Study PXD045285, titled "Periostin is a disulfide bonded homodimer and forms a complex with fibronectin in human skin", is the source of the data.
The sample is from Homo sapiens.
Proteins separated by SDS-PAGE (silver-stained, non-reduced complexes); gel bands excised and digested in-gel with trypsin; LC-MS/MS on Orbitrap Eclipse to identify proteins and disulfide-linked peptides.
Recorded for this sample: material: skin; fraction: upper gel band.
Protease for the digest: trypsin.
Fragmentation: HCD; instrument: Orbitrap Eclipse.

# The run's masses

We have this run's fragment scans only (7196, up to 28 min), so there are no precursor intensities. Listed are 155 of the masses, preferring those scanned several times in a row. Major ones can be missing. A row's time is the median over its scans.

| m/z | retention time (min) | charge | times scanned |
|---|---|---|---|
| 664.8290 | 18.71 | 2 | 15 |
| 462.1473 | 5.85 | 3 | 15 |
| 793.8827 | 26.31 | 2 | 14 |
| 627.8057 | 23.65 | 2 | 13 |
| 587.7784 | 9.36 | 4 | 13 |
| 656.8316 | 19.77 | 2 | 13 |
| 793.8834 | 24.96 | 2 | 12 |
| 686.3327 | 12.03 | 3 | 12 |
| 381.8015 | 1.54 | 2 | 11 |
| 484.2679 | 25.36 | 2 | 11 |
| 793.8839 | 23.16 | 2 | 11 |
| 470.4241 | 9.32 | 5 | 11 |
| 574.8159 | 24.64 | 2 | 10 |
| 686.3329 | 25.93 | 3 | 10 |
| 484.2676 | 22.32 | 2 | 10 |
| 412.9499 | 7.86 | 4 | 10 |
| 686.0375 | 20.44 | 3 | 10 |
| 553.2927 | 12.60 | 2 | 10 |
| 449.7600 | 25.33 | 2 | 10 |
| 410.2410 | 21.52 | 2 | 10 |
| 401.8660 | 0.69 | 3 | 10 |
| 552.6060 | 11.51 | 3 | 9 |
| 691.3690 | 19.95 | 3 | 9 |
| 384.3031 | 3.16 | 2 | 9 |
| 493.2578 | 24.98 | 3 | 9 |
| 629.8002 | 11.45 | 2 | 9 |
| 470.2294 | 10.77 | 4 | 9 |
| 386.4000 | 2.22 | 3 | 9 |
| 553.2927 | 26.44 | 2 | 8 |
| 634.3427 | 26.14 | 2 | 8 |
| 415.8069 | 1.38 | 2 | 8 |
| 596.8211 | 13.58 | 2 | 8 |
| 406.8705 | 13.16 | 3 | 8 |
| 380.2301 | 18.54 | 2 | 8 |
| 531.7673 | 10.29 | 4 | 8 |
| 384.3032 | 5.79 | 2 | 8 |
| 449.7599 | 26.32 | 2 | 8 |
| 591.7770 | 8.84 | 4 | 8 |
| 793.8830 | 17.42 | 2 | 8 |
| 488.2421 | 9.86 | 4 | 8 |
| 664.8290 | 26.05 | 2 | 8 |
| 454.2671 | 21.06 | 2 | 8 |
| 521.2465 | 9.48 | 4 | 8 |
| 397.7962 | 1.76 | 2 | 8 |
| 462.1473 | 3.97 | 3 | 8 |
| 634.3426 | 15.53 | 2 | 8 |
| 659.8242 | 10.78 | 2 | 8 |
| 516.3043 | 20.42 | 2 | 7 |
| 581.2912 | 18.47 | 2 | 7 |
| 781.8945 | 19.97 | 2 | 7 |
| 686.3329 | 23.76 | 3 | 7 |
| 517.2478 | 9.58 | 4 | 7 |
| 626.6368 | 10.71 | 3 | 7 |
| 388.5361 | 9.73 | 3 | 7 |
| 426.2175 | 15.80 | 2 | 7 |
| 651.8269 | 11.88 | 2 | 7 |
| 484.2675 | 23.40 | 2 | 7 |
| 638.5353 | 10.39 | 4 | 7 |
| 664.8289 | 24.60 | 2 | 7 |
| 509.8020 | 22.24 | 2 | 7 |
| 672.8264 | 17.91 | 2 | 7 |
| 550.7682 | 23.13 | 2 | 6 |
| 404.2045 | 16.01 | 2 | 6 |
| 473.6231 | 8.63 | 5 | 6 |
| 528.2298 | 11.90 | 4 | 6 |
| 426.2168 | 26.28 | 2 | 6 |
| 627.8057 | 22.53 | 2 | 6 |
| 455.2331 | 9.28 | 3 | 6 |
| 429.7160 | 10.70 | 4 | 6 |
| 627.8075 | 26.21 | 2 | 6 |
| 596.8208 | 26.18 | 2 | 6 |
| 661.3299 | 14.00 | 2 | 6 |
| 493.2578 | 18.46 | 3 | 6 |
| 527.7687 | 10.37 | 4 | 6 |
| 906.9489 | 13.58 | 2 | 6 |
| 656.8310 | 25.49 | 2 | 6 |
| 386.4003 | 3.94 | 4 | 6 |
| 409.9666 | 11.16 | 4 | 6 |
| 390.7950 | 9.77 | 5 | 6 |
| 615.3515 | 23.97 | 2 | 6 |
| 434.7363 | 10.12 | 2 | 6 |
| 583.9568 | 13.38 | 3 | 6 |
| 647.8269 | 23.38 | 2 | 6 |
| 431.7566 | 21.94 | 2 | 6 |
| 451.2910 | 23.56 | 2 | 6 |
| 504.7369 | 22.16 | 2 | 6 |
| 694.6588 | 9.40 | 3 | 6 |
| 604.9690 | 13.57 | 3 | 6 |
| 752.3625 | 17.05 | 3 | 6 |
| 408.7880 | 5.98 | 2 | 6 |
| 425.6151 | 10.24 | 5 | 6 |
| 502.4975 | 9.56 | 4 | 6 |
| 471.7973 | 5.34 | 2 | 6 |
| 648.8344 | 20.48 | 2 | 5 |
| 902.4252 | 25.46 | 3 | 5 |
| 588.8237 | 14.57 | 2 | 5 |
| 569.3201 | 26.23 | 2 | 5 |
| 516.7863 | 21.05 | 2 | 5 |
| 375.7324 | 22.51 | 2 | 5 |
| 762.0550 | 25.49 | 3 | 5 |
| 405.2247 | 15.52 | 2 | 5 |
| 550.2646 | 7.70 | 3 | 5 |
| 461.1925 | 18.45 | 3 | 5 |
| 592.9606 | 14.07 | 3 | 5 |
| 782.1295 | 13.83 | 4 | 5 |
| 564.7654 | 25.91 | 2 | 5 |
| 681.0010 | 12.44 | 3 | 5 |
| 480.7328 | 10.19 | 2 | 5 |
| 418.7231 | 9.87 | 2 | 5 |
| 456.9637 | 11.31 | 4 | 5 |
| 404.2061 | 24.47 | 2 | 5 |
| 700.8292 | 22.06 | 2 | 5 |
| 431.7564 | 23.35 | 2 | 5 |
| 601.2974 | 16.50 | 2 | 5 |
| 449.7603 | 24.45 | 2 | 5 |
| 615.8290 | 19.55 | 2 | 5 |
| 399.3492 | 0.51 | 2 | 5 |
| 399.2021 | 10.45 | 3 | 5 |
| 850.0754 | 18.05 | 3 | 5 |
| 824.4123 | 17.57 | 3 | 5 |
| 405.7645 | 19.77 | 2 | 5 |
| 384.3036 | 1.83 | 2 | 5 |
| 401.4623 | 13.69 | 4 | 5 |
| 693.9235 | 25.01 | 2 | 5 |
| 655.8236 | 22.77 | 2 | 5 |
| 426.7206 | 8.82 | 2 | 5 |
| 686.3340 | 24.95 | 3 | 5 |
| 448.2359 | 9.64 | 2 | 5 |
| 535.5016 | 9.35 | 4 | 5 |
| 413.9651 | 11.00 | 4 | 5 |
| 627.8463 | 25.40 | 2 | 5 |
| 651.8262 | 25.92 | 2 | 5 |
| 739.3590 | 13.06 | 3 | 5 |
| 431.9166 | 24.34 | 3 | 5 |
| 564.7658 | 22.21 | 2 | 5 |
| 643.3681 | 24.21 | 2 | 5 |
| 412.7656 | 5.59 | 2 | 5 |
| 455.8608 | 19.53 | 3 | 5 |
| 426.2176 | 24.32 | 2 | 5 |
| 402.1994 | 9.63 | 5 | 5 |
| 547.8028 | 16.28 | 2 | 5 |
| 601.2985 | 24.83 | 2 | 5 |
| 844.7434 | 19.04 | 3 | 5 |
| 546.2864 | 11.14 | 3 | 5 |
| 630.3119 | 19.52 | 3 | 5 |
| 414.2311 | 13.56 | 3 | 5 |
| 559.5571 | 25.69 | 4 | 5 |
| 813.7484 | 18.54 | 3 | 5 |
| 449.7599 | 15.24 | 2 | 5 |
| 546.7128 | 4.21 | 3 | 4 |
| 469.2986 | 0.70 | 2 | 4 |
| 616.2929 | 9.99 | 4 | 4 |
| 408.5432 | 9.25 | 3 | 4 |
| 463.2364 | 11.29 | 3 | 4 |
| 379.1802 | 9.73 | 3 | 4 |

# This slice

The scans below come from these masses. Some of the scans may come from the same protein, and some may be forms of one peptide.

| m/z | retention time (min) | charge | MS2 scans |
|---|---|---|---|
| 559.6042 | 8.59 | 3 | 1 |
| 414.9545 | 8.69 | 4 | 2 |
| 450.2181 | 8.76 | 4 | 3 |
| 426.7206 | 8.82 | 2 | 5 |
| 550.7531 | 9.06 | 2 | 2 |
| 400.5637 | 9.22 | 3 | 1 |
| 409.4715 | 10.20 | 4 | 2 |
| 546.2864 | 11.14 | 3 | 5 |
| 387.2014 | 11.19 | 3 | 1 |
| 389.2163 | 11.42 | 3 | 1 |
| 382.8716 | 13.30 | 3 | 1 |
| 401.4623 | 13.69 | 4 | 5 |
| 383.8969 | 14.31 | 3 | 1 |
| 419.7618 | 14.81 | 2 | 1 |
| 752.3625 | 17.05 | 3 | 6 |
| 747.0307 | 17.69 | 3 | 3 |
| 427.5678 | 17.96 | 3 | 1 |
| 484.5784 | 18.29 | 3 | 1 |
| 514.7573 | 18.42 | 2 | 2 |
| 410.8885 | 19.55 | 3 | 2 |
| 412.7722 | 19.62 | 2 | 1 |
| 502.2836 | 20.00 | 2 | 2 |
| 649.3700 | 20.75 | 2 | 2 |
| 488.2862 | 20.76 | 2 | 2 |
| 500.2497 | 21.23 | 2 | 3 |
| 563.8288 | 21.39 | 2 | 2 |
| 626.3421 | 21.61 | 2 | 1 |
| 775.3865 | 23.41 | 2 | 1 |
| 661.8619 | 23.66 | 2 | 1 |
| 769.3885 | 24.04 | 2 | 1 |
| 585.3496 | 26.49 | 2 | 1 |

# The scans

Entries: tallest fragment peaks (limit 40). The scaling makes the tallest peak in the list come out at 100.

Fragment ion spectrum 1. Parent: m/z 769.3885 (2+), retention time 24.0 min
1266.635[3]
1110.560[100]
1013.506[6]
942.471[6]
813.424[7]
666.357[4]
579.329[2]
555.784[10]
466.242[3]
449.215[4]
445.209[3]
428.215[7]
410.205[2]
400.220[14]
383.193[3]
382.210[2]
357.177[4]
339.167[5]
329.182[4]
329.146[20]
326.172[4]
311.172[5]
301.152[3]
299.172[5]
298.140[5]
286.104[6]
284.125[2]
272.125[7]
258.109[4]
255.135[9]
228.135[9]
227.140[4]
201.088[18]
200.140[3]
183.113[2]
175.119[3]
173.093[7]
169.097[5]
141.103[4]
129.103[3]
Possible sequences:
1. AEAGVPAEFSIW[Trp->Kynurenin]TR - probable, 90%
Source protein: Filamin-A (FLNA, P21333)
Peak labels: 141.103 PA-CO internal, 169.097 PA internal, 173.093 a2, 175.119 y1, 201.088 b2, 228.135 AGV internal, 258.109 EAG internal, 272.125 b3, 298.140 PAE internal, 301.152 a4, 329.146 b4, 357.177 EAGV internal, 400.220 a5, 410.205 b5-H2O, 428.215 b5, 445.209 PAEF internal, 449.215 y3-NH3, 466.242 y3, 555.784 y9²⁺, 579.329 y4, 666.357 y5, 813.424 y6, 942.471 y7, 1013.506 y8, 1110.560 y9

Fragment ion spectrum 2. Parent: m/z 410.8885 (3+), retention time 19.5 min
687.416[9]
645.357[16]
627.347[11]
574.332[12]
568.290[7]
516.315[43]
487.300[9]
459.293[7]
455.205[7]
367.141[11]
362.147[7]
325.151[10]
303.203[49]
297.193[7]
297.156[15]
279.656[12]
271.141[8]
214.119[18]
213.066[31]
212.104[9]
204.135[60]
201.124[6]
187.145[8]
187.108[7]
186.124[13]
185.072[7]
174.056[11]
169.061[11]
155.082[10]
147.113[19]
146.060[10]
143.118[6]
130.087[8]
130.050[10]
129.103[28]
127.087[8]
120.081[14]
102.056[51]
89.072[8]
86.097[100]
Possible sequences:
1. AW[Trp->Kynurenin]GPGLEGGVVGK - favoured, 80%
2. none of these - outside chance, 20%
Source protein: Filamin-A (FLNA, P21333), if the peptide is right
Peak labels: 86.097 immonium L/I, 102.056 immonium E, 127.087 GP-CO internal, 129.103 y1-H2O, 130.087 y1-NH3, 147.113 y1, 155.082 GP internal, 186.124 y2-H2O, 187.108 y2-NH3, 204.135 y2, 212.104 GPG internal, 214.119 GGV internal, 303.203 y3, 455.205 b5-H2O, 459.293 y5, 516.315 y6, 568.290 b6-H2O, 627.347 y7-H2O, 645.357 y7

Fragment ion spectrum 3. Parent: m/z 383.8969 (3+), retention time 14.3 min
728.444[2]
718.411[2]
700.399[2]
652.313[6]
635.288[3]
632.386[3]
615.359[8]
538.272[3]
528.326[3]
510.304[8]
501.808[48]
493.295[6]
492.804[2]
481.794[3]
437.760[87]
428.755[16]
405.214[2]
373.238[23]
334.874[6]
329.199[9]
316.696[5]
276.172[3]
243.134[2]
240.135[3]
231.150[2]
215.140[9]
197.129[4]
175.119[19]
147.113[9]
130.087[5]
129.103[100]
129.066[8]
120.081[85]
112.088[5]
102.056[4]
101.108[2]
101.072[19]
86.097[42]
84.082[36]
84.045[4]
Possible sequences:
1. FKELSTLRR - secure, 99%
Source protein: Spectrin alpha chain, non-erythrocytic 1 (SPTAN1, Q13813)
Peak labels: 84.045 immonium E-H2O, 84.082 immonium K-NH3, 86.097 immonium L/I, 101.108 immonium K, 102.056 immonium E, 112.088 immonium R-NH3, 120.081 immonium F, 175.119 y1, 197.129 TL-H2O internal, 215.140 TL internal, 243.134 EL internal, 276.172 b2, 316.696 y5²⁺, 334.874 y8³⁺, 373.238 y6²⁺, 405.214 b3, 428.755 y7-H2O²⁺, 437.760 y7²⁺, 492.804 y8-H2O²⁺, 493.295 y8-NH3²⁺, 501.808 y8²⁺, 528.326 y4-NH3, 615.359 y5-NH3, 632.386 y5, 728.444 y6-NH3

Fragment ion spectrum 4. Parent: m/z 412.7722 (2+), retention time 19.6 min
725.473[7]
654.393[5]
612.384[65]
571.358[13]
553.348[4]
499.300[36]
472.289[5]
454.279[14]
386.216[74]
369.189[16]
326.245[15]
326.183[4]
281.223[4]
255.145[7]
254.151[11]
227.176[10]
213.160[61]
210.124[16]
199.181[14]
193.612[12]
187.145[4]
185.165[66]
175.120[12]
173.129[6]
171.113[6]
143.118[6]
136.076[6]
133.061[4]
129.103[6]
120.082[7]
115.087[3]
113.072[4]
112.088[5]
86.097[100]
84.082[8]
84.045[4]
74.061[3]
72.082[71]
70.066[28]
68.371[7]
Possible sequences:
1. VLILPGGR - secure, 99%
Source protein: Hemicentin-1 (HMCN1, Q96RW7)
Peak labels: 70.066 immonium P, 72.082 immonium V, 86.097 immonium L/I, 112.088 immonium R-NH3, 175.120 y1, 185.165 a2, 193.612 y4²⁺, 199.181 LI-CO internal, 213.160 b2, 227.176 LI internal, 326.245 b3, 369.189 y4-NH3, 386.216 y4, 499.300 y5, 612.384 y6, 725.473 y7

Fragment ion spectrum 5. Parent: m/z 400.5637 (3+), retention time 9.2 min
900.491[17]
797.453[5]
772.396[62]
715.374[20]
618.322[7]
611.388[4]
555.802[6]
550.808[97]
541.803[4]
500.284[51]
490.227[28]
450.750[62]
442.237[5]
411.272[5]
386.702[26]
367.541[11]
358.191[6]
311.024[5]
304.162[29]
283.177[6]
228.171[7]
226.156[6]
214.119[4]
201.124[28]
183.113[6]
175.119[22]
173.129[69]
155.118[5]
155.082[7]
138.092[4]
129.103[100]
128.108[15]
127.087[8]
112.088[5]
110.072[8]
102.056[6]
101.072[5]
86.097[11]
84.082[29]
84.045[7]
Possible sequences:
1. VTVKGPKGEER - secure, 99%
Source protein: Filamin-A (FLNA, P21333)
Peak labels: 84.045 immonium E-H2O, 84.082 immonium K-NH3, 102.056 immonium E, 112.088 immonium R-NH3, 127.087 GP-CO internal, 155.082 GP internal, 173.129 a2, 175.119 y1, 183.113 b2-H2O, 201.124 b2, 226.156 PK internal, 228.171 VK internal, 283.177 KGP internal, 304.162 y2, 358.191 y6²⁺, 367.541 y10³⁺, 386.702 y7²⁺, 411.272 KGPK internal, 442.237 y8-NH3²⁺, 450.750 y8²⁺, 490.227 y4, 500.284 y9²⁺, 541.803 y10-H2O²⁺, 550.808 y10²⁺, 618.322 y5, 715.374 y6, 772.396 y7, 900.491 y8

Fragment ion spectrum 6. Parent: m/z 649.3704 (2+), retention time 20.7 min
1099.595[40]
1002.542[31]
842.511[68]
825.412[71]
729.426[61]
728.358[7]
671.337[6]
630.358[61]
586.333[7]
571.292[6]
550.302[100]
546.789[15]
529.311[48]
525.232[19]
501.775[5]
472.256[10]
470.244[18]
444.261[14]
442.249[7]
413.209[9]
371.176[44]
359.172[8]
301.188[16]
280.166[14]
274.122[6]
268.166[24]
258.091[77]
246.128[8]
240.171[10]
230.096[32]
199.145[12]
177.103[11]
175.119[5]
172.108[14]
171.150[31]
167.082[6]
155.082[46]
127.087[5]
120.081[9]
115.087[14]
Possible sequences:
1. VVPC[Carbamidomethyl]LVTPVTGR - secure, 99%
Source protein: Filamin-B (FLNB, O75369)
Peak labels: 171.150 a2, 175.119 y1, 199.145 b2, 230.096 PC[Carbamidomethyl]-CO internal, 246.128 C[Carbamidomethyl]L-CO internal, 258.091 PC[Carbamidomethyl] internal, 274.122 C[Carbamidomethyl]L internal, 371.176 PC[Carbamidomethyl]L internal, 470.244 VPC[Carbamidomethyl]L internal, 501.775 y9²⁺, 529.311 y5, 550.302 y10²⁺, 571.292 PC[Carbamidomethyl]LVT internal, 630.358 y6, 729.426 y7, 842.511 y8, 1002.542 y9, 1099.595 y10
Probably mixed in: GFPGLPGPSGEPGK, charge 2, m/z 648.83; its peaks: 301.188 y3, 359.172 b4, 472.256 b5, 671.337 y7, 728.358 y8, 825.412 y9

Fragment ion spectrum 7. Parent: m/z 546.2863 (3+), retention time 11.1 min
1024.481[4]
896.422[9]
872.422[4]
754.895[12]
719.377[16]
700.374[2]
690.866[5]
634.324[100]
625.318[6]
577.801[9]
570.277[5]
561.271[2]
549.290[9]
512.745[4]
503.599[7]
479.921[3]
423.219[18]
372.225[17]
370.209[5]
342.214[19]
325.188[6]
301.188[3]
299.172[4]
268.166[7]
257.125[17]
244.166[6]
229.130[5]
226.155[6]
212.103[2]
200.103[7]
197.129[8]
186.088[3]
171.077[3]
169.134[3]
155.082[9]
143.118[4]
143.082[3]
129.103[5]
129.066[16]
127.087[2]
Possible sequences:
1. GAAGLP[Oxidation]GPKGDRGDAGPK - probable, 90%
Source protein: Collagen alpha-1(I) chain (COL1A1, P02452)
Peak labels: 127.087 GP-CO internal, 129.066 b2, 129.103 y1-H2O, 143.082 AA internal, 155.082 GP internal, 171.077 P[Oxidation]G internal, 200.103 b3, 226.155 y2-H2O, 229.130 a4, 244.166 y2, 257.125 b4, 301.188 y3, 342.214 a5, 370.209 b5, 372.225 y4, 479.921 y15³⁺, 503.599 y16³⁺, 549.290 y11²⁺, 577.801 y12²⁺, 625.318 y13-H2O²⁺, 634.324 y13²⁺, 690.866 y14²⁺, 700.374 y7, 719.377 y15²⁺, 754.895 y16²⁺, 872.422 y9

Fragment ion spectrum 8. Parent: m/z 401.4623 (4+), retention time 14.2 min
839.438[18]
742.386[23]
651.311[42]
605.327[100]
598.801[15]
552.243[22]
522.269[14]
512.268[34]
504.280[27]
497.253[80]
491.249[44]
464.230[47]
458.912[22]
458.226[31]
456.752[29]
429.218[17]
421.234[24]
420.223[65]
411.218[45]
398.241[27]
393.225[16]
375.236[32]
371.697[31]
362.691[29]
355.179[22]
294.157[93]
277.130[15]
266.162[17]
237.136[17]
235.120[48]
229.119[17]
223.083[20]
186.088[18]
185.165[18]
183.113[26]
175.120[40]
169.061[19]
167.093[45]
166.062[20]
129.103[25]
Possible sequences:
1. LVH[Carbamidomethyl]VEEPHTETVR - favoured, 65%
2. [Carbamidomethyl]-LVHVEEPHTETVR - outside chance, 20%
3. none of these - outside chance, 15%
Source protein: Alpha-2-macroglobulin (A2M, P01023)
Peak labels (top candidate): 175.120 y1, 185.165 a2, 229.119 VE internal, 235.120 PH internal, 266.162 VH[Carbamidomethyl]-CO internal, 294.157 VH[Carbamidomethyl] internal, 362.691 y6-H2O²⁺, 371.697 y6²⁺, 375.236 y3, 393.225 VH[Carbamidomethyl]V internal, 411.218 y7-H2O²⁺, 420.223 y7²⁺, 464.230 y11³⁺, 497.253 y12³⁺, 504.280 y4, 522.269 VH[Carbamidomethyl]VE internal, 552.243 H[Carbamidomethyl]VEE internal, 598.801 y10²⁺, 605.327 y5, 742.386 y6, 839.438 y7

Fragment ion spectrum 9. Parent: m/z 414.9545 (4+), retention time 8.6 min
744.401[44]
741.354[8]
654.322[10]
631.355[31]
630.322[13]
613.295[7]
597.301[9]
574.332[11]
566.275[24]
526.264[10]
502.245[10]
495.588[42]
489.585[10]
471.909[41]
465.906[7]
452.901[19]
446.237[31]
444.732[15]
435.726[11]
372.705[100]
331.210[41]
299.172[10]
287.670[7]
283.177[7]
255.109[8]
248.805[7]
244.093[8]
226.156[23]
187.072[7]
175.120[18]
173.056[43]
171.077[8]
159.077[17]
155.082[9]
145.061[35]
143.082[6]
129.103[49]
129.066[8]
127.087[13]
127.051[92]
Possible sequences:
1. GDAGPKGADGSP[Oxidation]GKDGVR - probable, 90%
Source protein: Collagen alpha-1(I) chain (COL1A1, P02452)
Peak labels: 127.087 GP-CO internal, 129.066 AG internal, 143.082 P[Oxidation]G-CO internal, 145.061 a2, 155.082 GP internal, 159.077 DA-CO internal, 171.077 P[Oxidation]G internal, 173.056 b2, 175.120 y1, 187.072 DA internal, 226.156 PK internal, 244.093 b3, 248.805 y7³⁺, 283.177 GPK internal, 287.670 y5²⁺, 299.172 P[Oxidation]GK internal, 331.210 y3, 372.705 y7²⁺, 435.726 y9-H2O²⁺, 444.732 y9²⁺, 446.237 y4, 452.901 y14³⁺, 471.909 y15³⁺, 495.588 y16³⁺, 502.245 y10²⁺, 526.264 b6, 566.275 y12²⁺, 574.332 y5, 630.322 y13²⁺, 631.355 y6, 654.322 b8, 744.401 y7

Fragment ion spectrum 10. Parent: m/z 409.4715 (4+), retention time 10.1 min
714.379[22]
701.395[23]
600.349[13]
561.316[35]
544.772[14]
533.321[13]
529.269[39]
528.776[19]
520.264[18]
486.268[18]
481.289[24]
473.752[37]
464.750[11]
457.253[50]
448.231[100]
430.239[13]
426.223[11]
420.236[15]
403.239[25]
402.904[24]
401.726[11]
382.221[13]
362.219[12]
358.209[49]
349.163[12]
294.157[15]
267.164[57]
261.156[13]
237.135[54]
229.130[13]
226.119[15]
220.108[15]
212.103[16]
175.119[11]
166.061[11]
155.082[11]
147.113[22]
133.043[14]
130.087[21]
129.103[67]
Possible sequences:
1. VHGPGIQSGTTNKPNK - secure, 99%
Source protein: Filamin-A (FLNA, P21333)
Peak labels: 129.103 y1-H2O, 130.087 y1-NH3, 147.113 y1, 155.082 GP internal, 212.103 PN internal, 237.135 b2, 261.156 y2, 294.157 b3, 349.163 HGPG internal, 358.209 y3, 401.726 y7²⁺, 420.236 a5, 430.239 y8²⁺, 448.231 b5, 464.750 y9-H2O²⁺, 473.752 y9²⁺, 528.776 y10-H2O²⁺, 529.269 y10-NH3²⁺, 533.321 a6, 561.316 b6, 600.349 y5, 701.395 y6

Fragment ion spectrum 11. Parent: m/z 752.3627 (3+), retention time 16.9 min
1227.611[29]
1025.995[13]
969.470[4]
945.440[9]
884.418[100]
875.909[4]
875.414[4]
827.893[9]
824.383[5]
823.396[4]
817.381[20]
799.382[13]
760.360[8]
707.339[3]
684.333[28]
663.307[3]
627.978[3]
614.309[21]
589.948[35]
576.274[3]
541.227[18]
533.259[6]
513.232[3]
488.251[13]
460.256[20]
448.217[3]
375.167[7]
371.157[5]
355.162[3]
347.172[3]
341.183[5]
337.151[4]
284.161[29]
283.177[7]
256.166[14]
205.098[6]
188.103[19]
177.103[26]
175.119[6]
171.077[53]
Possible sequences:
1. GFP[Oxidation]GLP[Oxidation]GPSGEPGKQGPSGASGER - probable, 90%
Source protein: Collagen alpha-1(I) chain (COL1A1, P02452)
Peak labels: 171.077 P[Oxidation]G internal, 175.119 y1, 177.103 a2, 205.098 b2, 283.177 PGK internal, 284.161 P[Oxidation]GL internal, 341.183 GLP[Oxidation]G internal, 347.172 a4, 355.162 P[Oxidation]GPS internal, 371.157 PSGE internal, 375.167 b4, 448.217 y4, 460.256 a5, 488.251 b5, 541.227 P[Oxidation]GPSGE internal, 576.274 y6, 614.309 y13²⁺, 663.307 y7, 684.333 y22³⁺, 707.339 y15²⁺, 760.360 y8, 799.382 y17²⁺, 817.381 y9, 827.893 y18²⁺, 875.414 y19-H2O²⁺, 875.909 y19-NH3²⁺, 884.418 y19²⁺, 945.440 y10, 969.470 y21²⁺, 1025.995 y22²⁺, 1227.611 y13

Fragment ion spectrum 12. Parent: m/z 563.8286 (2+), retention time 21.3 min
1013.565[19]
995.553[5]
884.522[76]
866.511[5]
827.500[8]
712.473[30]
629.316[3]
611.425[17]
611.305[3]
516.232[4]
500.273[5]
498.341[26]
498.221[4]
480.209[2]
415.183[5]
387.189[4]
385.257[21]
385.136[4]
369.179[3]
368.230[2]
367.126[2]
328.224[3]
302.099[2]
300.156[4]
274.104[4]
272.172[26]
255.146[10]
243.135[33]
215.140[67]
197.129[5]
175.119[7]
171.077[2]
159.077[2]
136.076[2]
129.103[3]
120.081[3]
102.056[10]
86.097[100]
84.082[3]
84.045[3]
Possible sequences:
1. LEGDTLIIPR - secure, 99%
Source protein: Basement membrane-specific heparan sulfate proteoglycan core protein (HSPG2, P98160)
Peak labels: 84.045 immonium E-H2O, 86.097 immonium L/I, 102.056 immonium E, 175.119 y1, 215.140 a2, 243.135 b2, 255.146 y2-NH3, 272.172 y2, 274.104 GDT internal, 300.156 b3, 302.099 EGD internal, 328.224 TLI internal, 368.230 y3-NH3, 385.257 y3, 387.189 a4, 415.183 b4, 498.221 b5-H2O, 498.341 y4, 516.232 b5, 611.305 b6-H2O, 611.425 y5, 629.316 b6, 712.473 y6, 827.500 y7, 866.511 y8-H2O, 884.522 y8, 995.553 y9-H2O, 1013.565 y9

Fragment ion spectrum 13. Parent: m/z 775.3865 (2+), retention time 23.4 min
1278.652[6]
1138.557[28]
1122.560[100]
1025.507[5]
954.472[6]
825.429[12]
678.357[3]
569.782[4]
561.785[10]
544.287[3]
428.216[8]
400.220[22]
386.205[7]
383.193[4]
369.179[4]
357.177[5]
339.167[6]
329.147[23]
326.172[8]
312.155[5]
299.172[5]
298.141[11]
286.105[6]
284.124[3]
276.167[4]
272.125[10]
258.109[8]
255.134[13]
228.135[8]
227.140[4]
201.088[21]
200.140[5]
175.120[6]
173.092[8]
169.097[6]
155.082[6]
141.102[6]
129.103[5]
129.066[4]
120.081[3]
Against scan 1, this peptide measures about 12.00 Da heavier. Recurring here: scan 1's b2, b3, b4, b5 and y1. Moved by the same mass: scan 1's y5 to 678.357, y6 to 825.429, y7 to 954.472, y8 to 1025.507, y9 to 1122.560.
Possible sequences:
1. AEAGVPAEFSIW[Oxidation]TR - favoured, 70%
2. none of these - outside chance, 30%
Source protein: Filamin-A (FLNA, P21333), if the peptide is right
Peak labels: 120.081 immonium F, 129.066 AG internal, 141.102 PA-CO internal, 169.097 PA internal, 173.092 a2, 175.120 y1, 201.088 b2, 228.135 AGV internal, 258.109 EAG internal, 272.125 b3, 276.167 y2, 298.141 PAE internal, 329.147 b4, 357.177 EAGV internal, 400.220 a5, 428.216 b5, 561.785 y9²⁺, 678.357 y5, 825.429 y6, 954.472 y7, 1025.507 y8, 1122.560 y9, 1278.652 y11

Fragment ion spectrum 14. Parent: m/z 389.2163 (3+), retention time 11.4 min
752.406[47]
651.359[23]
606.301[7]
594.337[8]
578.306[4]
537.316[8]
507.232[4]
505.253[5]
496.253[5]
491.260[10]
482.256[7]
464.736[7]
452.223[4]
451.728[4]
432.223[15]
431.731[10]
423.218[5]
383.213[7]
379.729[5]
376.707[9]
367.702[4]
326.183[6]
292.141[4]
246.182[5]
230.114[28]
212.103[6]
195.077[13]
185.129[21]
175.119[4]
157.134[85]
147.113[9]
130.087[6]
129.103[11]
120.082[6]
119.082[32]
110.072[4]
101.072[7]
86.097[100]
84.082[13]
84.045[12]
Possible sequences:
1. ALTQTGGPH[Carbamidomethyl]VK - favoured, 75%
2. none of these - outside chance, 25%
Source protein: Filamin-A (FLNA, P21333), if the peptide is right
Peak labels: 84.045 immonium Q-NH3, 84.082 immonium K-NH3, 86.097 immonium L/I, 101.072 immonium Q, 110.072 immonium H, 129.103 y1-H2O, 130.087 y1-NH3, 147.113 y1, 157.134 a2, 185.129 b2, 212.103 GGP internal, 230.114 TQ internal, 246.182 y2, 292.141 PH[Carbamidomethyl] internal, 326.183 y6²⁺, 367.702 y7-H2O²⁺, 376.707 y7²⁺, 383.213 precursor-H2O³⁺, 431.731 y8-H2O²⁺, 432.223 y8-NH3²⁺, 451.728 b9-H2O²⁺, 452.223 b9-NH3²⁺, 482.256 y9-H2O²⁺, 491.260 y9²⁺, 537.316 y4, 594.337 y5, 651.359 y6, 752.406 y7

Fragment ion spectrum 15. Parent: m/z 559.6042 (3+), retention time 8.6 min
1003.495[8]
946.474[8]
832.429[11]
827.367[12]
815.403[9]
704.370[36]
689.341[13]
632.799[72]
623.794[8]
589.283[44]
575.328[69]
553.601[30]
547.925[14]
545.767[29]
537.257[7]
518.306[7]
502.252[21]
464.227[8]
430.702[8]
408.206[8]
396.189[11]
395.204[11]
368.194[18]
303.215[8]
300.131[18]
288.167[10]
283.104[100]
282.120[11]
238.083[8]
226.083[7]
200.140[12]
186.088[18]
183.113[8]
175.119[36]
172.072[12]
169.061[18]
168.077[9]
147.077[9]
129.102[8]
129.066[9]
Possible sequences:
1. QGNLSSSGNQEGSQKR - secure, 99%
Source protein: Filaggrin-2 (FLG2, Q5D862)
Peak labels: 168.077 b2-H2O, 169.061 b2-NH3, 172.072 GN internal, 175.119 y1, 186.088 b2, 282.120 b3-H2O, 283.104 b3-NH3, 288.167 y5²⁺, 300.131 b3, 303.215 y2, 395.204 b4-H2O, 396.189 b4-NH3, 408.206 y7-NH3²⁺, 502.252 y9²⁺, 518.306 y4, 537.257 y10-NH3²⁺, 545.767 y10²⁺, 553.601 precursor-H2O³⁺, 575.328 y5, 589.283 y11²⁺, 623.794 y12-H2O²⁺, 632.799 y12²⁺, 689.341 y13²⁺, 704.370 y6, 815.403 y7-NH3, 827.367 b9-H2O, 832.429 y7, 946.474 y8, 1003.495 y9

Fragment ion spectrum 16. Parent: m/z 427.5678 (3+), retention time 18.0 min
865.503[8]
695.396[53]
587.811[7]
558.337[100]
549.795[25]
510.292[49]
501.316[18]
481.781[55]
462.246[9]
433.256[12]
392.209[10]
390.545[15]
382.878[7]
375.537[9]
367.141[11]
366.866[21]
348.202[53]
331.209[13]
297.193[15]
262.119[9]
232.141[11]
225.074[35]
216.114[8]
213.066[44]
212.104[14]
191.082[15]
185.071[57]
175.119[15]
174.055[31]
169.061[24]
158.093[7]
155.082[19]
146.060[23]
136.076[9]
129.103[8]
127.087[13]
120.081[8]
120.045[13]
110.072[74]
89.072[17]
Possible sequences:
1. AW[Trp->Kynurenin]GPGLHGGIVGR - probable, 90%
Source protein: Filamin-B (FLNB, O75369)
Peak labels: 110.072 immonium H, 127.087 GP-CO internal, 155.082 GP internal, 158.093 y1-NH3, 175.119 y1, 212.104 GPG internal, 232.141 y2, 262.119 b2, 331.209 y3, 348.202 y7²⁺, 433.256 y9²⁺, 462.246 PGLHG internal, 481.781 y10²⁺, 501.316 y5, 510.292 y11²⁺, 558.337 y6, 695.396 y7, 865.503 y9

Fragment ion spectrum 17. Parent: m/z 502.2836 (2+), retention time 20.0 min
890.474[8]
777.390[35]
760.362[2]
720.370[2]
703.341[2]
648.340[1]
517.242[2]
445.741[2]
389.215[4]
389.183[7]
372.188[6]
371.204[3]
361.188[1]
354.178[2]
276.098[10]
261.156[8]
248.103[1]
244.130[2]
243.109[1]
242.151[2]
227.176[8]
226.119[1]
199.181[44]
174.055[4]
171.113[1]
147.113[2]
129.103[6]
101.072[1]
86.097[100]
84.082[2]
Possible sequences:
1. LLGW[Dioxidation]IQNK - probable, 90%
Source protein: Filamin-A (FLNA, P21333) (or a close relative)
Peak labels: 84.082 immonium K-NH3, 86.097 immonium L/I, 101.072 immonium Q, 129.103 y1-H2O, 147.113 y1, 171.113 LG internal, 199.181 a2, 227.176 b2, 242.151 IQ internal, 243.109 QN internal, 244.130 y2-NH3, 248.103 GW[Dioxidation]-CO internal, 261.156 y2, 276.098 GW[Dioxidation] internal, 371.204 y3-H2O, 372.188 y3-NH3, 389.183 LGW[Dioxidation] internal, 389.215 y3, 445.741 y7²⁺, 517.242 GW[Dioxidation]IQ internal, 703.341 y5-NH3, 720.370 y5, 760.362 y6-NH3, 777.390 y6, 890.474 y7

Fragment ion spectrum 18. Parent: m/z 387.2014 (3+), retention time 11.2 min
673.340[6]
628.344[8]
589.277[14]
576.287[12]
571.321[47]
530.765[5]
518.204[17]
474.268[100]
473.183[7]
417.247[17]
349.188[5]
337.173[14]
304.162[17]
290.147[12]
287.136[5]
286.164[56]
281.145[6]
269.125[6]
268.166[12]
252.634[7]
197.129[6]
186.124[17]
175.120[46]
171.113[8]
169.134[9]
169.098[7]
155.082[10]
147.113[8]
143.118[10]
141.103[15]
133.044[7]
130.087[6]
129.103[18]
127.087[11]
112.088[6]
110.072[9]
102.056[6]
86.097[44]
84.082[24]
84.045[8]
Possible sequences:
1. VK[Carbamidomethyl]C[Carbamidomethyl]SGPGLER - uncertain, 60%
2. [Carbamidomethyl]-VKC[Carbamidomethyl]SGPGLER - outside chance, 15%
3. none of these - outside chance, 25%
Source protein: Filamin-A (FLNA, P21333), if the peptide is right
Peak labels (top candidate): 84.045 immonium E-H2O, 86.097 immonium L/I, 102.056 immonium E, 112.088 immonium R-NH3, 127.087 GP-CO internal, 133.044 immonium C(cam), 143.118 GL-CO internal, 155.082 GP internal, 171.113 GL internal, 175.120 y1, 268.166 b2-NH3, 286.164 y5²⁺, 287.136 y2-NH3, 304.162 y2, 349.188 y7-H2O²⁺, 417.247 y3, 474.268 y4, 530.765 y9²⁺, 571.321 y5, 589.277 b5, 628.344 y6

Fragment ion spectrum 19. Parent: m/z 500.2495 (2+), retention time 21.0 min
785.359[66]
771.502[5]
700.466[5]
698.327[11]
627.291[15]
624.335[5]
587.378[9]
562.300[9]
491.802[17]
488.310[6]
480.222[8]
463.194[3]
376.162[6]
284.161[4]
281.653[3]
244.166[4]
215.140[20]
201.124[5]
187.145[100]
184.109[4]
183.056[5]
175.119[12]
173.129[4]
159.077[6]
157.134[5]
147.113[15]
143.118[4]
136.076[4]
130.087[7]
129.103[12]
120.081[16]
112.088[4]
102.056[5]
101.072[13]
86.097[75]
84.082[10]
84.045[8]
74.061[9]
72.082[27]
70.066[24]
Possible sequences:
1. TLSAFSW[Dioxidation]R - probable, 90%
Source protein: Chondroitin sulfate proteoglycan 4 (CSPG4, Q6UVK1)
Peak labels: 74.061 a1, 86.097 immonium L/I, 112.088 immonium R-NH3, 120.081 immonium F, 159.077 SA internal, 173.129 LS-CO internal, 175.119 y1, 187.145 a2, 201.124 LS internal, 215.140 b2, 284.161 b3-H2O, 376.162 y2-NH3, 463.194 y3-NH3, 480.222 y3, 627.291 y4, 698.327 y5, 785.359 y6

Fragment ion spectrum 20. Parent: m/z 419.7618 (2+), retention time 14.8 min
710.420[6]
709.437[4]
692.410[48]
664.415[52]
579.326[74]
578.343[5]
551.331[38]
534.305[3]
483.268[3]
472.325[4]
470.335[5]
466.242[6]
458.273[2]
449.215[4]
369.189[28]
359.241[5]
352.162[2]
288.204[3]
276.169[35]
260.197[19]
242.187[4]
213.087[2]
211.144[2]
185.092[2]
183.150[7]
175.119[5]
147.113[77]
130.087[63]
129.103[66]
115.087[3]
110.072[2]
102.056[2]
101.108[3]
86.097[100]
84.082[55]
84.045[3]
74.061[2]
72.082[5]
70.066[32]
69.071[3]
Possible sequences:
1. [Gln->pyro-Glu]-QTRPILK - secure, 99%
Source protein: Keratin, type I cytoskeletal 16 (KRT16, P08779) (or a close relative)
Peak labels: 70.066 immonium P, 74.061 immonium T, 84.045 a1, 84.082 immonium K-NH3, 86.097 immonium L/I, 101.108 immonium K, 129.103 y1-H2O, 130.087 y1-NH3, 147.113 y1, 183.150 PI-CO internal, 185.092 a2, 211.144 PI internal, 213.087 b2, 242.187 y2-H2O, 260.197 y2, 352.162 b3-NH3, 369.189 b3, 449.215 b4-NH3, 466.242 b4, 470.335 y4, 551.331 a5, 579.326 b5, 664.415 a6, 692.410 b6

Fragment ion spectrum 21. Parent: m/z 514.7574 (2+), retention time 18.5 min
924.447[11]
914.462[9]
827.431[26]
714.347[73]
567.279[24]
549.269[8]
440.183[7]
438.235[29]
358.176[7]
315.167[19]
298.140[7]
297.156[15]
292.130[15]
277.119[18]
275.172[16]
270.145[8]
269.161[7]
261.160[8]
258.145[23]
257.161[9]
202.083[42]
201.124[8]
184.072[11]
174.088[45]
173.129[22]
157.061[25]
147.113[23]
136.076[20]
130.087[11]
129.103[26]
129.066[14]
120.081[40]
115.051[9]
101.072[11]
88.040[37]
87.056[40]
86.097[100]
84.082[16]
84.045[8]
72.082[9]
Possible sequences:
1. NSLFEYQK - secure, 99%
Source protein: Fibrinogen alpha chain (FGA, P02671)
Peak labels: 84.045 immonium E-H2O, 84.082 immonium K-NH3, 86.097 immonium L/I, 87.056 a1, 101.072 immonium Q, 120.081 immonium F, 129.103 y1-H2O, 130.087 y1-NH3, 136.076 immonium Y, 147.113 y1, 173.129 SL-CO internal, 174.088 a2, 184.072 b2-H2O, 201.124 SL internal, 202.083 b2, 257.161 y2-H2O, 258.145 y2-NH3, 261.160 LF internal, 275.172 y2, 277.119 FE internal, 292.130 YQ internal, 297.156 b3-H2O, 298.140 b3-NH3, 315.167 b3, 438.235 y3, 440.183 FEY internal, 549.269 y4-H2O, 567.279 y4, 714.347 y5, 827.431 y6, 914.462 y7

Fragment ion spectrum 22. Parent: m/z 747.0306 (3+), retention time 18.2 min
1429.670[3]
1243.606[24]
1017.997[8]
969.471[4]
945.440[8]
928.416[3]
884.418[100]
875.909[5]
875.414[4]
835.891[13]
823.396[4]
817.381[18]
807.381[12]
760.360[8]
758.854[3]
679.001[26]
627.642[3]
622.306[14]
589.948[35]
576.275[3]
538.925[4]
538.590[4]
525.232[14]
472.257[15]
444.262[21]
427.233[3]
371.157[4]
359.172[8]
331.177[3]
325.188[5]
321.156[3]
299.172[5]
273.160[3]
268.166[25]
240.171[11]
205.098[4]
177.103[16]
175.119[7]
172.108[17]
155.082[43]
Against scan 11, the neutral mass is about 16.00 Da lighter. Shared peaks include that scan's b2, y1, y6, y8, y9, y10, y19²⁺ and y21²⁺. Moved by the same mass, divided by the ion's charge: scan 11's b4 to 359.172, b5 to 472.257, y22²⁺ to 1017.997, y22³⁺ to 679.001.
Possible sequences:
1. GFPGLPGPSGEP[Oxidation]GKQGPSGASGER - favoured, 75%
2. none of these - outside chance, 25%
Source protein: Collagen alpha-1(I) chain (COL1A1, P02452), if the peptide is right
Peak labels: 155.082 PG internal, 175.119 y1, 177.103 a2, 205.098 b2, 268.166 PGL internal, 299.172 P[Oxidation]GK internal, 325.188 GLPG internal, 331.177 a4, 359.172 b4, 371.157 PSGE internal, 427.233 P[Oxidation]GKQ internal, 444.262 a5, 472.257 b5, 525.232 PGPSGE internal, 576.275 y6, 622.306 y13²⁺, 679.001 y22³⁺, 758.854 y16²⁺, 760.360 y8, 807.381 y17²⁺, 817.381 y9, 823.396 b18-H2O²⁺, 835.891 y18²⁺, 875.414 y19-H2O²⁺, 875.909 y19-NH3²⁺, 884.418 y19²⁺, 928.416 y10-NH3, 945.440 y10, 969.471 y21²⁺, 1017.997 y22²⁺, 1243.606 y13, 1429.670 y15

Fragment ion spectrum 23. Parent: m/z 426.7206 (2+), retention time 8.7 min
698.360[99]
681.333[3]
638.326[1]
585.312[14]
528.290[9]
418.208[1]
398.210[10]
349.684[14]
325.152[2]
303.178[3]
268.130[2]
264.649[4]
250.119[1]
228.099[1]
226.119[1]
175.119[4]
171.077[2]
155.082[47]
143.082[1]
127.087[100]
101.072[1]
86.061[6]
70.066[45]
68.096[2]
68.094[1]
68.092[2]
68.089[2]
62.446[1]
Possible sequences:
1. GPP[Oxidation]GPQGAR - probable, 90%
Source protein: Collagen alpha-1(I) chain (COL1A1, P02452) (or a close relative)
Peak labels: 70.066 immonium P, 101.072 immonium Q, 127.087 a2, 143.082 P[Oxidation]G-CO internal, 155.082 b2, 171.077 P[Oxidation]G internal, 175.119 y1, 226.119 PQ internal, 250.119 b3-H2O, 264.649 y5²⁺, 268.130 b3, 303.178 y3, 325.152 b4, 349.684 y7²⁺, 398.210 y8²⁺, 418.208 precursor-NH3²⁺, 528.290 y5, 585.312 y6, 681.333 y7-NH3, 698.360 y7

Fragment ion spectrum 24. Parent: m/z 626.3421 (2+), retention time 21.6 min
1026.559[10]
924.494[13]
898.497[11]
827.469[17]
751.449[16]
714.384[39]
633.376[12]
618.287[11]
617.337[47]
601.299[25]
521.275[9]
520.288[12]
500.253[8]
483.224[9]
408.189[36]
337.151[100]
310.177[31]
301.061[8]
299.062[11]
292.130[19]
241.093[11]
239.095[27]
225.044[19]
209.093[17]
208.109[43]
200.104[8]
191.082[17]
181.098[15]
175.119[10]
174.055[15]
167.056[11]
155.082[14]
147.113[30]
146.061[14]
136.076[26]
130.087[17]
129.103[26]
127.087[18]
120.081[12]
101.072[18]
Possible sequences:
1. QPQAIITW[Trp->Kynurenin]YK - probable, 90%
Source protein: Basement membrane-specific heparan sulfate proteoglycan core protein (HSPG2, P98160)
Peak labels: 101.072 a1, 129.103 y1-H2O, 130.087 y1-NH3, 136.076 immonium Y, 147.113 y1, 200.104 QA internal, 208.109 b2-H2O, 209.093 b2-NH3, 292.130 TW[Trp->Kynurenin] internal, 310.177 y2, 337.151 b3-NH3, 408.189 b4-NH3, 483.224 y3-NH3, 500.253 y3, 520.288 b5-H2O, 521.275 b5-NH3, 601.299 y4, 617.337 precursor-H2O²⁺, 633.376 b6-H2O, 714.384 y5, 827.469 y6, 924.494 b8-H2O, 1026.559 y8

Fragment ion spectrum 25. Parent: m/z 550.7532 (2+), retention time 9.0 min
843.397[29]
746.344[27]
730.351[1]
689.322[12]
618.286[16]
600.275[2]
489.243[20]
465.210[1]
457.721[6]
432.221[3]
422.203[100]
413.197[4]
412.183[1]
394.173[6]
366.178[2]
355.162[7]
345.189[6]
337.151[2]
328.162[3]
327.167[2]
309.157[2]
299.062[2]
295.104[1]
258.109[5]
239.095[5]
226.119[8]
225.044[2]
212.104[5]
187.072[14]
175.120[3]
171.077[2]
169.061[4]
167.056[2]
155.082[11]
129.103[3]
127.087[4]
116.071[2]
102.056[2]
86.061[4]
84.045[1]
Possible sequences:
1. EGAPGAEGSP[Oxidation]GR - favoured, 75%
2. none of these - outside chance, 25%
Source protein: Collagen alpha-1(I) chain (COL1A1, P02452), if the peptide is right
Peak labels: 84.045 immonium E-H2O, 102.056 a1, 127.087 PG-CO internal, 155.082 PG internal, 169.061 b2-H2O, 171.077 P[Oxidation]G internal, 175.120 y1, 187.072 b2, 226.119 GAP internal, 258.109 b3, 327.167 a4, 328.162 y3-NH3, 337.151 b4-H2O, 345.189 y3, 355.162 b4, 394.173 b5-H2O, 412.183 b5, 413.197 y9-H2O²⁺, 422.203 y9²⁺, 432.221 y4, 457.721 y10²⁺, 465.210 b6-H2O, 489.243 y5, 600.275 y6-H2O, 618.286 y6, 689.322 y7, 746.344 y8, 843.397 y9

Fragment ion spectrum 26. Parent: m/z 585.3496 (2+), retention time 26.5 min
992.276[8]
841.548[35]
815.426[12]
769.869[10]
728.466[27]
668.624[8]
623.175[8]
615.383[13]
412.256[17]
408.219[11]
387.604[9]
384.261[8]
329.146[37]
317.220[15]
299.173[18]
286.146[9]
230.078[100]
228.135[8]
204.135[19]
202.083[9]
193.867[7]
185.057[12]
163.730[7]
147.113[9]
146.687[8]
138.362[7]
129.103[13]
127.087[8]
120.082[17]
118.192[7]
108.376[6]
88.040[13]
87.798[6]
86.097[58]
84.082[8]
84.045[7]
Possible sequences:
1. DNVLLANLLGK - secure, 99%
Source protein: Hemicentin-1 (HMCN1, Q96RW7)
Peak labels: 84.082 immonium K-NH3, 86.097 immonium L/I, 88.040 a1, 129.103 y1-H2O, 147.113 y1, 202.083 a2, 204.135 y2, 228.135 NL internal, 230.078 b2, 299.173 LAN internal, 317.220 y3, 329.146 b3, 412.256 LLAN internal, 615.383 y6, 728.466 y7, 841.548 y8

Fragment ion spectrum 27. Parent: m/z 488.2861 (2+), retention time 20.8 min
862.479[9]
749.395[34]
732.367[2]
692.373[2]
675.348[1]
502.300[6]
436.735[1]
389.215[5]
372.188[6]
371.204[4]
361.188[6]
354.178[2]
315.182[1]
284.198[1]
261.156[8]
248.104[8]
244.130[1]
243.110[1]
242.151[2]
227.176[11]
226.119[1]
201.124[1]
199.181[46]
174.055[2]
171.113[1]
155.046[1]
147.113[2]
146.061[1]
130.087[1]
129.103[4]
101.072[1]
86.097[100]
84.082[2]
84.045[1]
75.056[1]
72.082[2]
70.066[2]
Compared with scan 17, this peptide measures about 28.00 Da lighter. The peaks in common include scan 17's b2, y1, y2 and y3. Shifted by that mass: scan 17's y5 to 692.373, y6 to 749.395, y7 to 862.479.
Possible sequences:
1. LLGW[Trp->Kynurenin]IQNK - probable, 90%
Source protein: Filamin-A (FLNA, P21333) (or a close relative)
Peak labels: 84.045 immonium Q-NH3, 84.082 immonium K-NH3, 86.097 immonium L/I, 101.072 immonium Q, 129.103 y1-H2O, 130.087 y1-NH3, 147.113 y1, 171.113 LG internal, 199.181 a2, 227.176 b2, 242.151 IQ internal, 243.110 QN internal, 244.130 y2-NH3, 248.104 GW[Trp->Kynurenin] internal, 261.156 y2, 284.198 b3, 361.188 LGW[Trp->Kynurenin] internal, 371.204 y3-H2O, 372.188 y3-NH3, 389.215 y3, 502.300 y4, 675.348 y5-NH3, 692.373 y5, 732.367 y6-NH3, 749.395 y6, 862.479 y7

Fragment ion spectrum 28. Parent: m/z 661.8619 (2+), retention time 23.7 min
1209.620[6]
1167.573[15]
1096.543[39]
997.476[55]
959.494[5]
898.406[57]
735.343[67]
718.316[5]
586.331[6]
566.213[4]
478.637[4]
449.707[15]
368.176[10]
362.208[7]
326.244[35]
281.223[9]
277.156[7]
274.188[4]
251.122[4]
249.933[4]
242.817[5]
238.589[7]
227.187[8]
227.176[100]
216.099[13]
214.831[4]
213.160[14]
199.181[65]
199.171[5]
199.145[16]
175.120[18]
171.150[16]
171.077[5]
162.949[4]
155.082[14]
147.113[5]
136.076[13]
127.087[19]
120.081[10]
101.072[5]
Possible sequences:
1. LLVH[Oxidation]QRM[Oxidation]HTR - outside chance, 15%
2. LLVHQRM[Oxidation]H[Oxidation]TR - outside chance, 15%
3. none of these - favoured, 70%
Source protein: Zinc finger protein 268 (ZNF268, Q14587), if the peptide is right
Peak labels (top candidate): 101.072 immonium Q, 175.120 y1, 199.181 a2, 213.160 LV internal, 227.176 b2, 326.244 b3, 997.476 y7, 1096.543 y8, 1209.620 y9

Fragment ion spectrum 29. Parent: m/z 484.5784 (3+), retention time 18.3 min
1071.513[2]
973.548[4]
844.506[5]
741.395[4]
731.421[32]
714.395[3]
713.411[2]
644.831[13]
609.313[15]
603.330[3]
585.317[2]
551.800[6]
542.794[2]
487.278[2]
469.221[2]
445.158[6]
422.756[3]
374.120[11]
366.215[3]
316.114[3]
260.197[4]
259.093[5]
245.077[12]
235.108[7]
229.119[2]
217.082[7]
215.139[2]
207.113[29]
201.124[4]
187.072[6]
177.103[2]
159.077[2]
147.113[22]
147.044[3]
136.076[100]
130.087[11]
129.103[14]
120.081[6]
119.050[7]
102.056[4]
Possible sequences:
1. YADEEIPRSPFK - secure, 99%
Source protein: Filamin-B (FLNB, O75369)
Peak labels: 102.056 immonium E, 120.081 immonium F, 129.103 y1-H2O, 130.087 y1-NH3, 136.076 immonium Y, 147.113 y1, 159.077 AD-CO internal, 187.072 AD internal, 207.113 a2, 217.082 DE-CO internal, 235.108 b2, 245.077 DE internal, 259.093 EE internal, 316.114 ADE internal, 366.215 y6²⁺, 374.120 DEE internal, 422.756 y7²⁺, 445.158 ADEE internal, 487.278 y8²⁺, 542.794 y9-H2O²⁺, 551.800 y9²⁺, 585.317 PRSPF internal, 609.313 y10²⁺, 644.831 y11²⁺, 713.411 y6-H2O, 714.395 y6-NH3, 731.421 y6, 844.506 y7, 973.548 y8

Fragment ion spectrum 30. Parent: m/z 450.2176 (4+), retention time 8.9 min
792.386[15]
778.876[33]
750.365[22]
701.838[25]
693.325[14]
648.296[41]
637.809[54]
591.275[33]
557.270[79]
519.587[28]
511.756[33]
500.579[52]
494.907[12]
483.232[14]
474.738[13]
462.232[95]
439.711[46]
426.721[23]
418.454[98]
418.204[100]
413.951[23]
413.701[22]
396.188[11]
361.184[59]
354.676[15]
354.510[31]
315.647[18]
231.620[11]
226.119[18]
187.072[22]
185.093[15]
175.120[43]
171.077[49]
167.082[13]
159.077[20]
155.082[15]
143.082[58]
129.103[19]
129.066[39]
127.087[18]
Possible sequences:
1. GAP[Oxidation]GPQGP[Oxidation]RGDKGETGER - favoured, 70%
2. none of these - outside chance, 30%
Source protein: Collagen alpha-1(III) chain (COL3A1, P02461), if the peptide is right
Peak labels: 127.087 GP-CO internal, 129.066 b2, 143.082 P[Oxidation]G-CO internal, 155.082 GP internal, 159.077 TG internal, 171.077 P[Oxidation]G internal, 175.120 y1, 185.093 AP[Oxidation] internal, 187.072 GE internal, 226.119 PQ internal, 231.620 y4²⁺, 315.647 y6-H2O²⁺, 361.184 y3, 396.188 b5, 418.204 y16⁴⁺, 418.454 y16⁴⁺ M+1, 462.232 y4, 500.579 y14³⁺, 519.587 y15³⁺, 557.270 y16³⁺, 591.275 y5, 637.809 y12²⁺, 648.296 y6, 693.325 y13-NH3²⁺, 701.838 y13²⁺, 750.365 y14²⁺, 778.876 y15²⁺

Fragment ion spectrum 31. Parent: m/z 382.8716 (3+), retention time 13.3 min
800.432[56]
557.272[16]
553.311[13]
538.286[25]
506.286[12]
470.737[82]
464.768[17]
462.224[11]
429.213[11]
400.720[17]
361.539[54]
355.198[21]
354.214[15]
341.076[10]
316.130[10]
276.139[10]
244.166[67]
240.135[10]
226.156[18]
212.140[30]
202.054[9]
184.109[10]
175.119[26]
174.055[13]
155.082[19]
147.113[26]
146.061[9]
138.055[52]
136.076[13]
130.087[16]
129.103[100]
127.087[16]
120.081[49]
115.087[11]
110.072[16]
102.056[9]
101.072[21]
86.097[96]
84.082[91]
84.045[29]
Possible sequences:
1. AM[Oxidation]KPW[Dioxidation]IQPK - probable, 85%
2. none of these - outside chance, 15%
Source protein: Alpha-S2-casein (CSN1S2, P02663, Bos taurus), a common contaminant
Peak labels: 84.045 immonium Q-NH3, 84.082 immonium K-NH3, 86.097 immonium L/I, 101.072 immonium Q, 129.103 y1-H2O, 130.087 y1-NH3, 147.113 y1, 155.082 b2-CH4SO, 226.156 y2-H2O, 244.166 y2, 354.214 y3-H2O, 355.198 y3-NH3, 361.539 precursor-CH4SO³⁺, 400.720 y6²⁺, 429.213 PW[Dioxidation]I internal, 464.768 y7²⁺, 506.286 y8-CH4SO²⁺, 538.286 y8²⁺, 557.272 PW[Dioxidation]IQ internal, 800.432 y6

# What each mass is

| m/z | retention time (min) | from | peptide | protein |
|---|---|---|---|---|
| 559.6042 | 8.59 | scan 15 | QGNLSSSGNQEGSQKR | FLG2 |
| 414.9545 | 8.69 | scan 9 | GDAGPKGADGSP[Oxidation]GKDGVR | COL1A1 |
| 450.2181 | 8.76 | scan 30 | GAP[Oxidation]GPQGP[Oxidation]RGDKGETGER (uncertain) | COL3A1, if the peptide is right |
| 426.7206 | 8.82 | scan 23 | GPP[Oxidation]GPQGAR | COL1A1 (or a close relative) |
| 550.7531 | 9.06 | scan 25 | EGAPGAEGSP[Oxidation]GR (uncertain) | COL1A1, if the peptide is right |
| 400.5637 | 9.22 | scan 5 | VTVKGPKGEER | FLNA |
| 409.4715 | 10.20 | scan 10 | VHGPGIQSGTTNKPNK | FLNA |
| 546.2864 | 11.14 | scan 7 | GAAGLP[Oxidation]GPKGDRGDAGPK | COL1A1 |
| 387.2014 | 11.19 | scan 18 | VK[Carbamidomethyl]C[Carbamidomethyl]SGPGLER (uncertain) | FLNA, if the peptide is right |
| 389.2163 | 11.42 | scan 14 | ALTQTGGPH[Carbamidomethyl]VK (uncertain) | FLNA, if the peptide is right |
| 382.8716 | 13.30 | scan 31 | AM[Oxidation]KPW[Dioxidation]IQPK | CSN1S2 of Bos taurus, a contaminant |
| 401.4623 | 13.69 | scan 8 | LVH[Carbamidomethyl]VEEPHTETVR (site uncertain) | A2M |
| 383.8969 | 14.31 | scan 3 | FKELSTLRR | SPTAN1 |
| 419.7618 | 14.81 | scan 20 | [Gln->pyro-Glu]-QTRPILK | KRT16 (or a close relative) |
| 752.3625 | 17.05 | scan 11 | GFP[Oxidation]GLP[Oxidation]GPSGEPGKQGPSGASGER | COL1A1 |
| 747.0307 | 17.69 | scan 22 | GFPGLPGPSGEP[Oxidation]GKQGPSGASGER (uncertain) | COL1A1, if the peptide is right |
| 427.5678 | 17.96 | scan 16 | AW[Trp->Kynurenin]GPGLHGGIVGR | FLNB |
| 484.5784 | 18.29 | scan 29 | YADEEIPRSPFK | FLNB |
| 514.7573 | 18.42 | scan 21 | NSLFEYQK | FGA |
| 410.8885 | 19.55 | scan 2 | AW[Trp->Kynurenin]GPGLEGGVVGK (uncertain) | FLNA, if the peptide is right |
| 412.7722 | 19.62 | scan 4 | VLILPGGR | HMCN1 |
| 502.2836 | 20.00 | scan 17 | LLGW[Dioxidation]IQNK | FLNA (or a close relative) |
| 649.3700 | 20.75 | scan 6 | VVPC[Carbamidomethyl]LVTPVTGR | FLNB |
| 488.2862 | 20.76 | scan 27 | LLGW[Trp->Kynurenin]IQNK | FLNA (or a close relative) |
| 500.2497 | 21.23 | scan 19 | TLSAFSW[Dioxidation]R | CSPG4 |
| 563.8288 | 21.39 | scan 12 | LEGDTLIIPR | HSPG2 |
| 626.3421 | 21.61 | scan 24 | QPQAIITW[Trp->Kynurenin]YK | HSPG2 |
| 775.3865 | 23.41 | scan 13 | AEAGVPAEFSIW[Oxidation]TR (uncertain) | FLNA, if the peptide is right |
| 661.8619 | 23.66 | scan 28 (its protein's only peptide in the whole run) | LLVH[Oxidation]QRM[Oxidation]HTR (only a guess) | ZNF268, if the peptide is right (rests on one peptide) |
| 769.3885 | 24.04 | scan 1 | AEAGVPAEFSIW[Trp->Kynurenin]TR | FLNA |
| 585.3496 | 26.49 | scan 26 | DNVLLANLLGK | HMCN1 |

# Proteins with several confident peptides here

- Scans 1, 5, 10, 17 and 27: 4 peptides of Filamin-A (FLNA, P21333). These scans cover residues 172-179, 517-527, 1360-1375 and 2251-2264 of its 2647 residues. 1 of the peptides could also come from a close relative. Scans 2, 13, 14 and 18 may belong here too.
- Scans 4 and 26: 2 peptides of Hemicentin-1 (HMCN1, Q96RW7). These scans cover residues 2824-2831 and 4205-4215 of its 5635 residues.
- Scans 6, 16 and 29: 3 peptides of Filamin-B (FLNB, O75369). These scans cover residues 554-566, 988-999 and 1497-1508 of its 2602 residues.
- Scans 7, 9, 11 and 23: 4 peptides of Collagen alpha-1(I) chain (COL1A1, P02452). These scans cover residues 245-253, 734-763 and 971-994 of its 1464 residues. 1 of the peptides could also come from a close relative. Scans 22 and 25 may belong here too.
- Scans 12 and 24: 2 peptides of Basement membrane-specific heparan sulfate proteoglycan core protein (HSPG2, P98160). These scans cover residues 2656-2665 and 3258-3267 of its 4391 residues.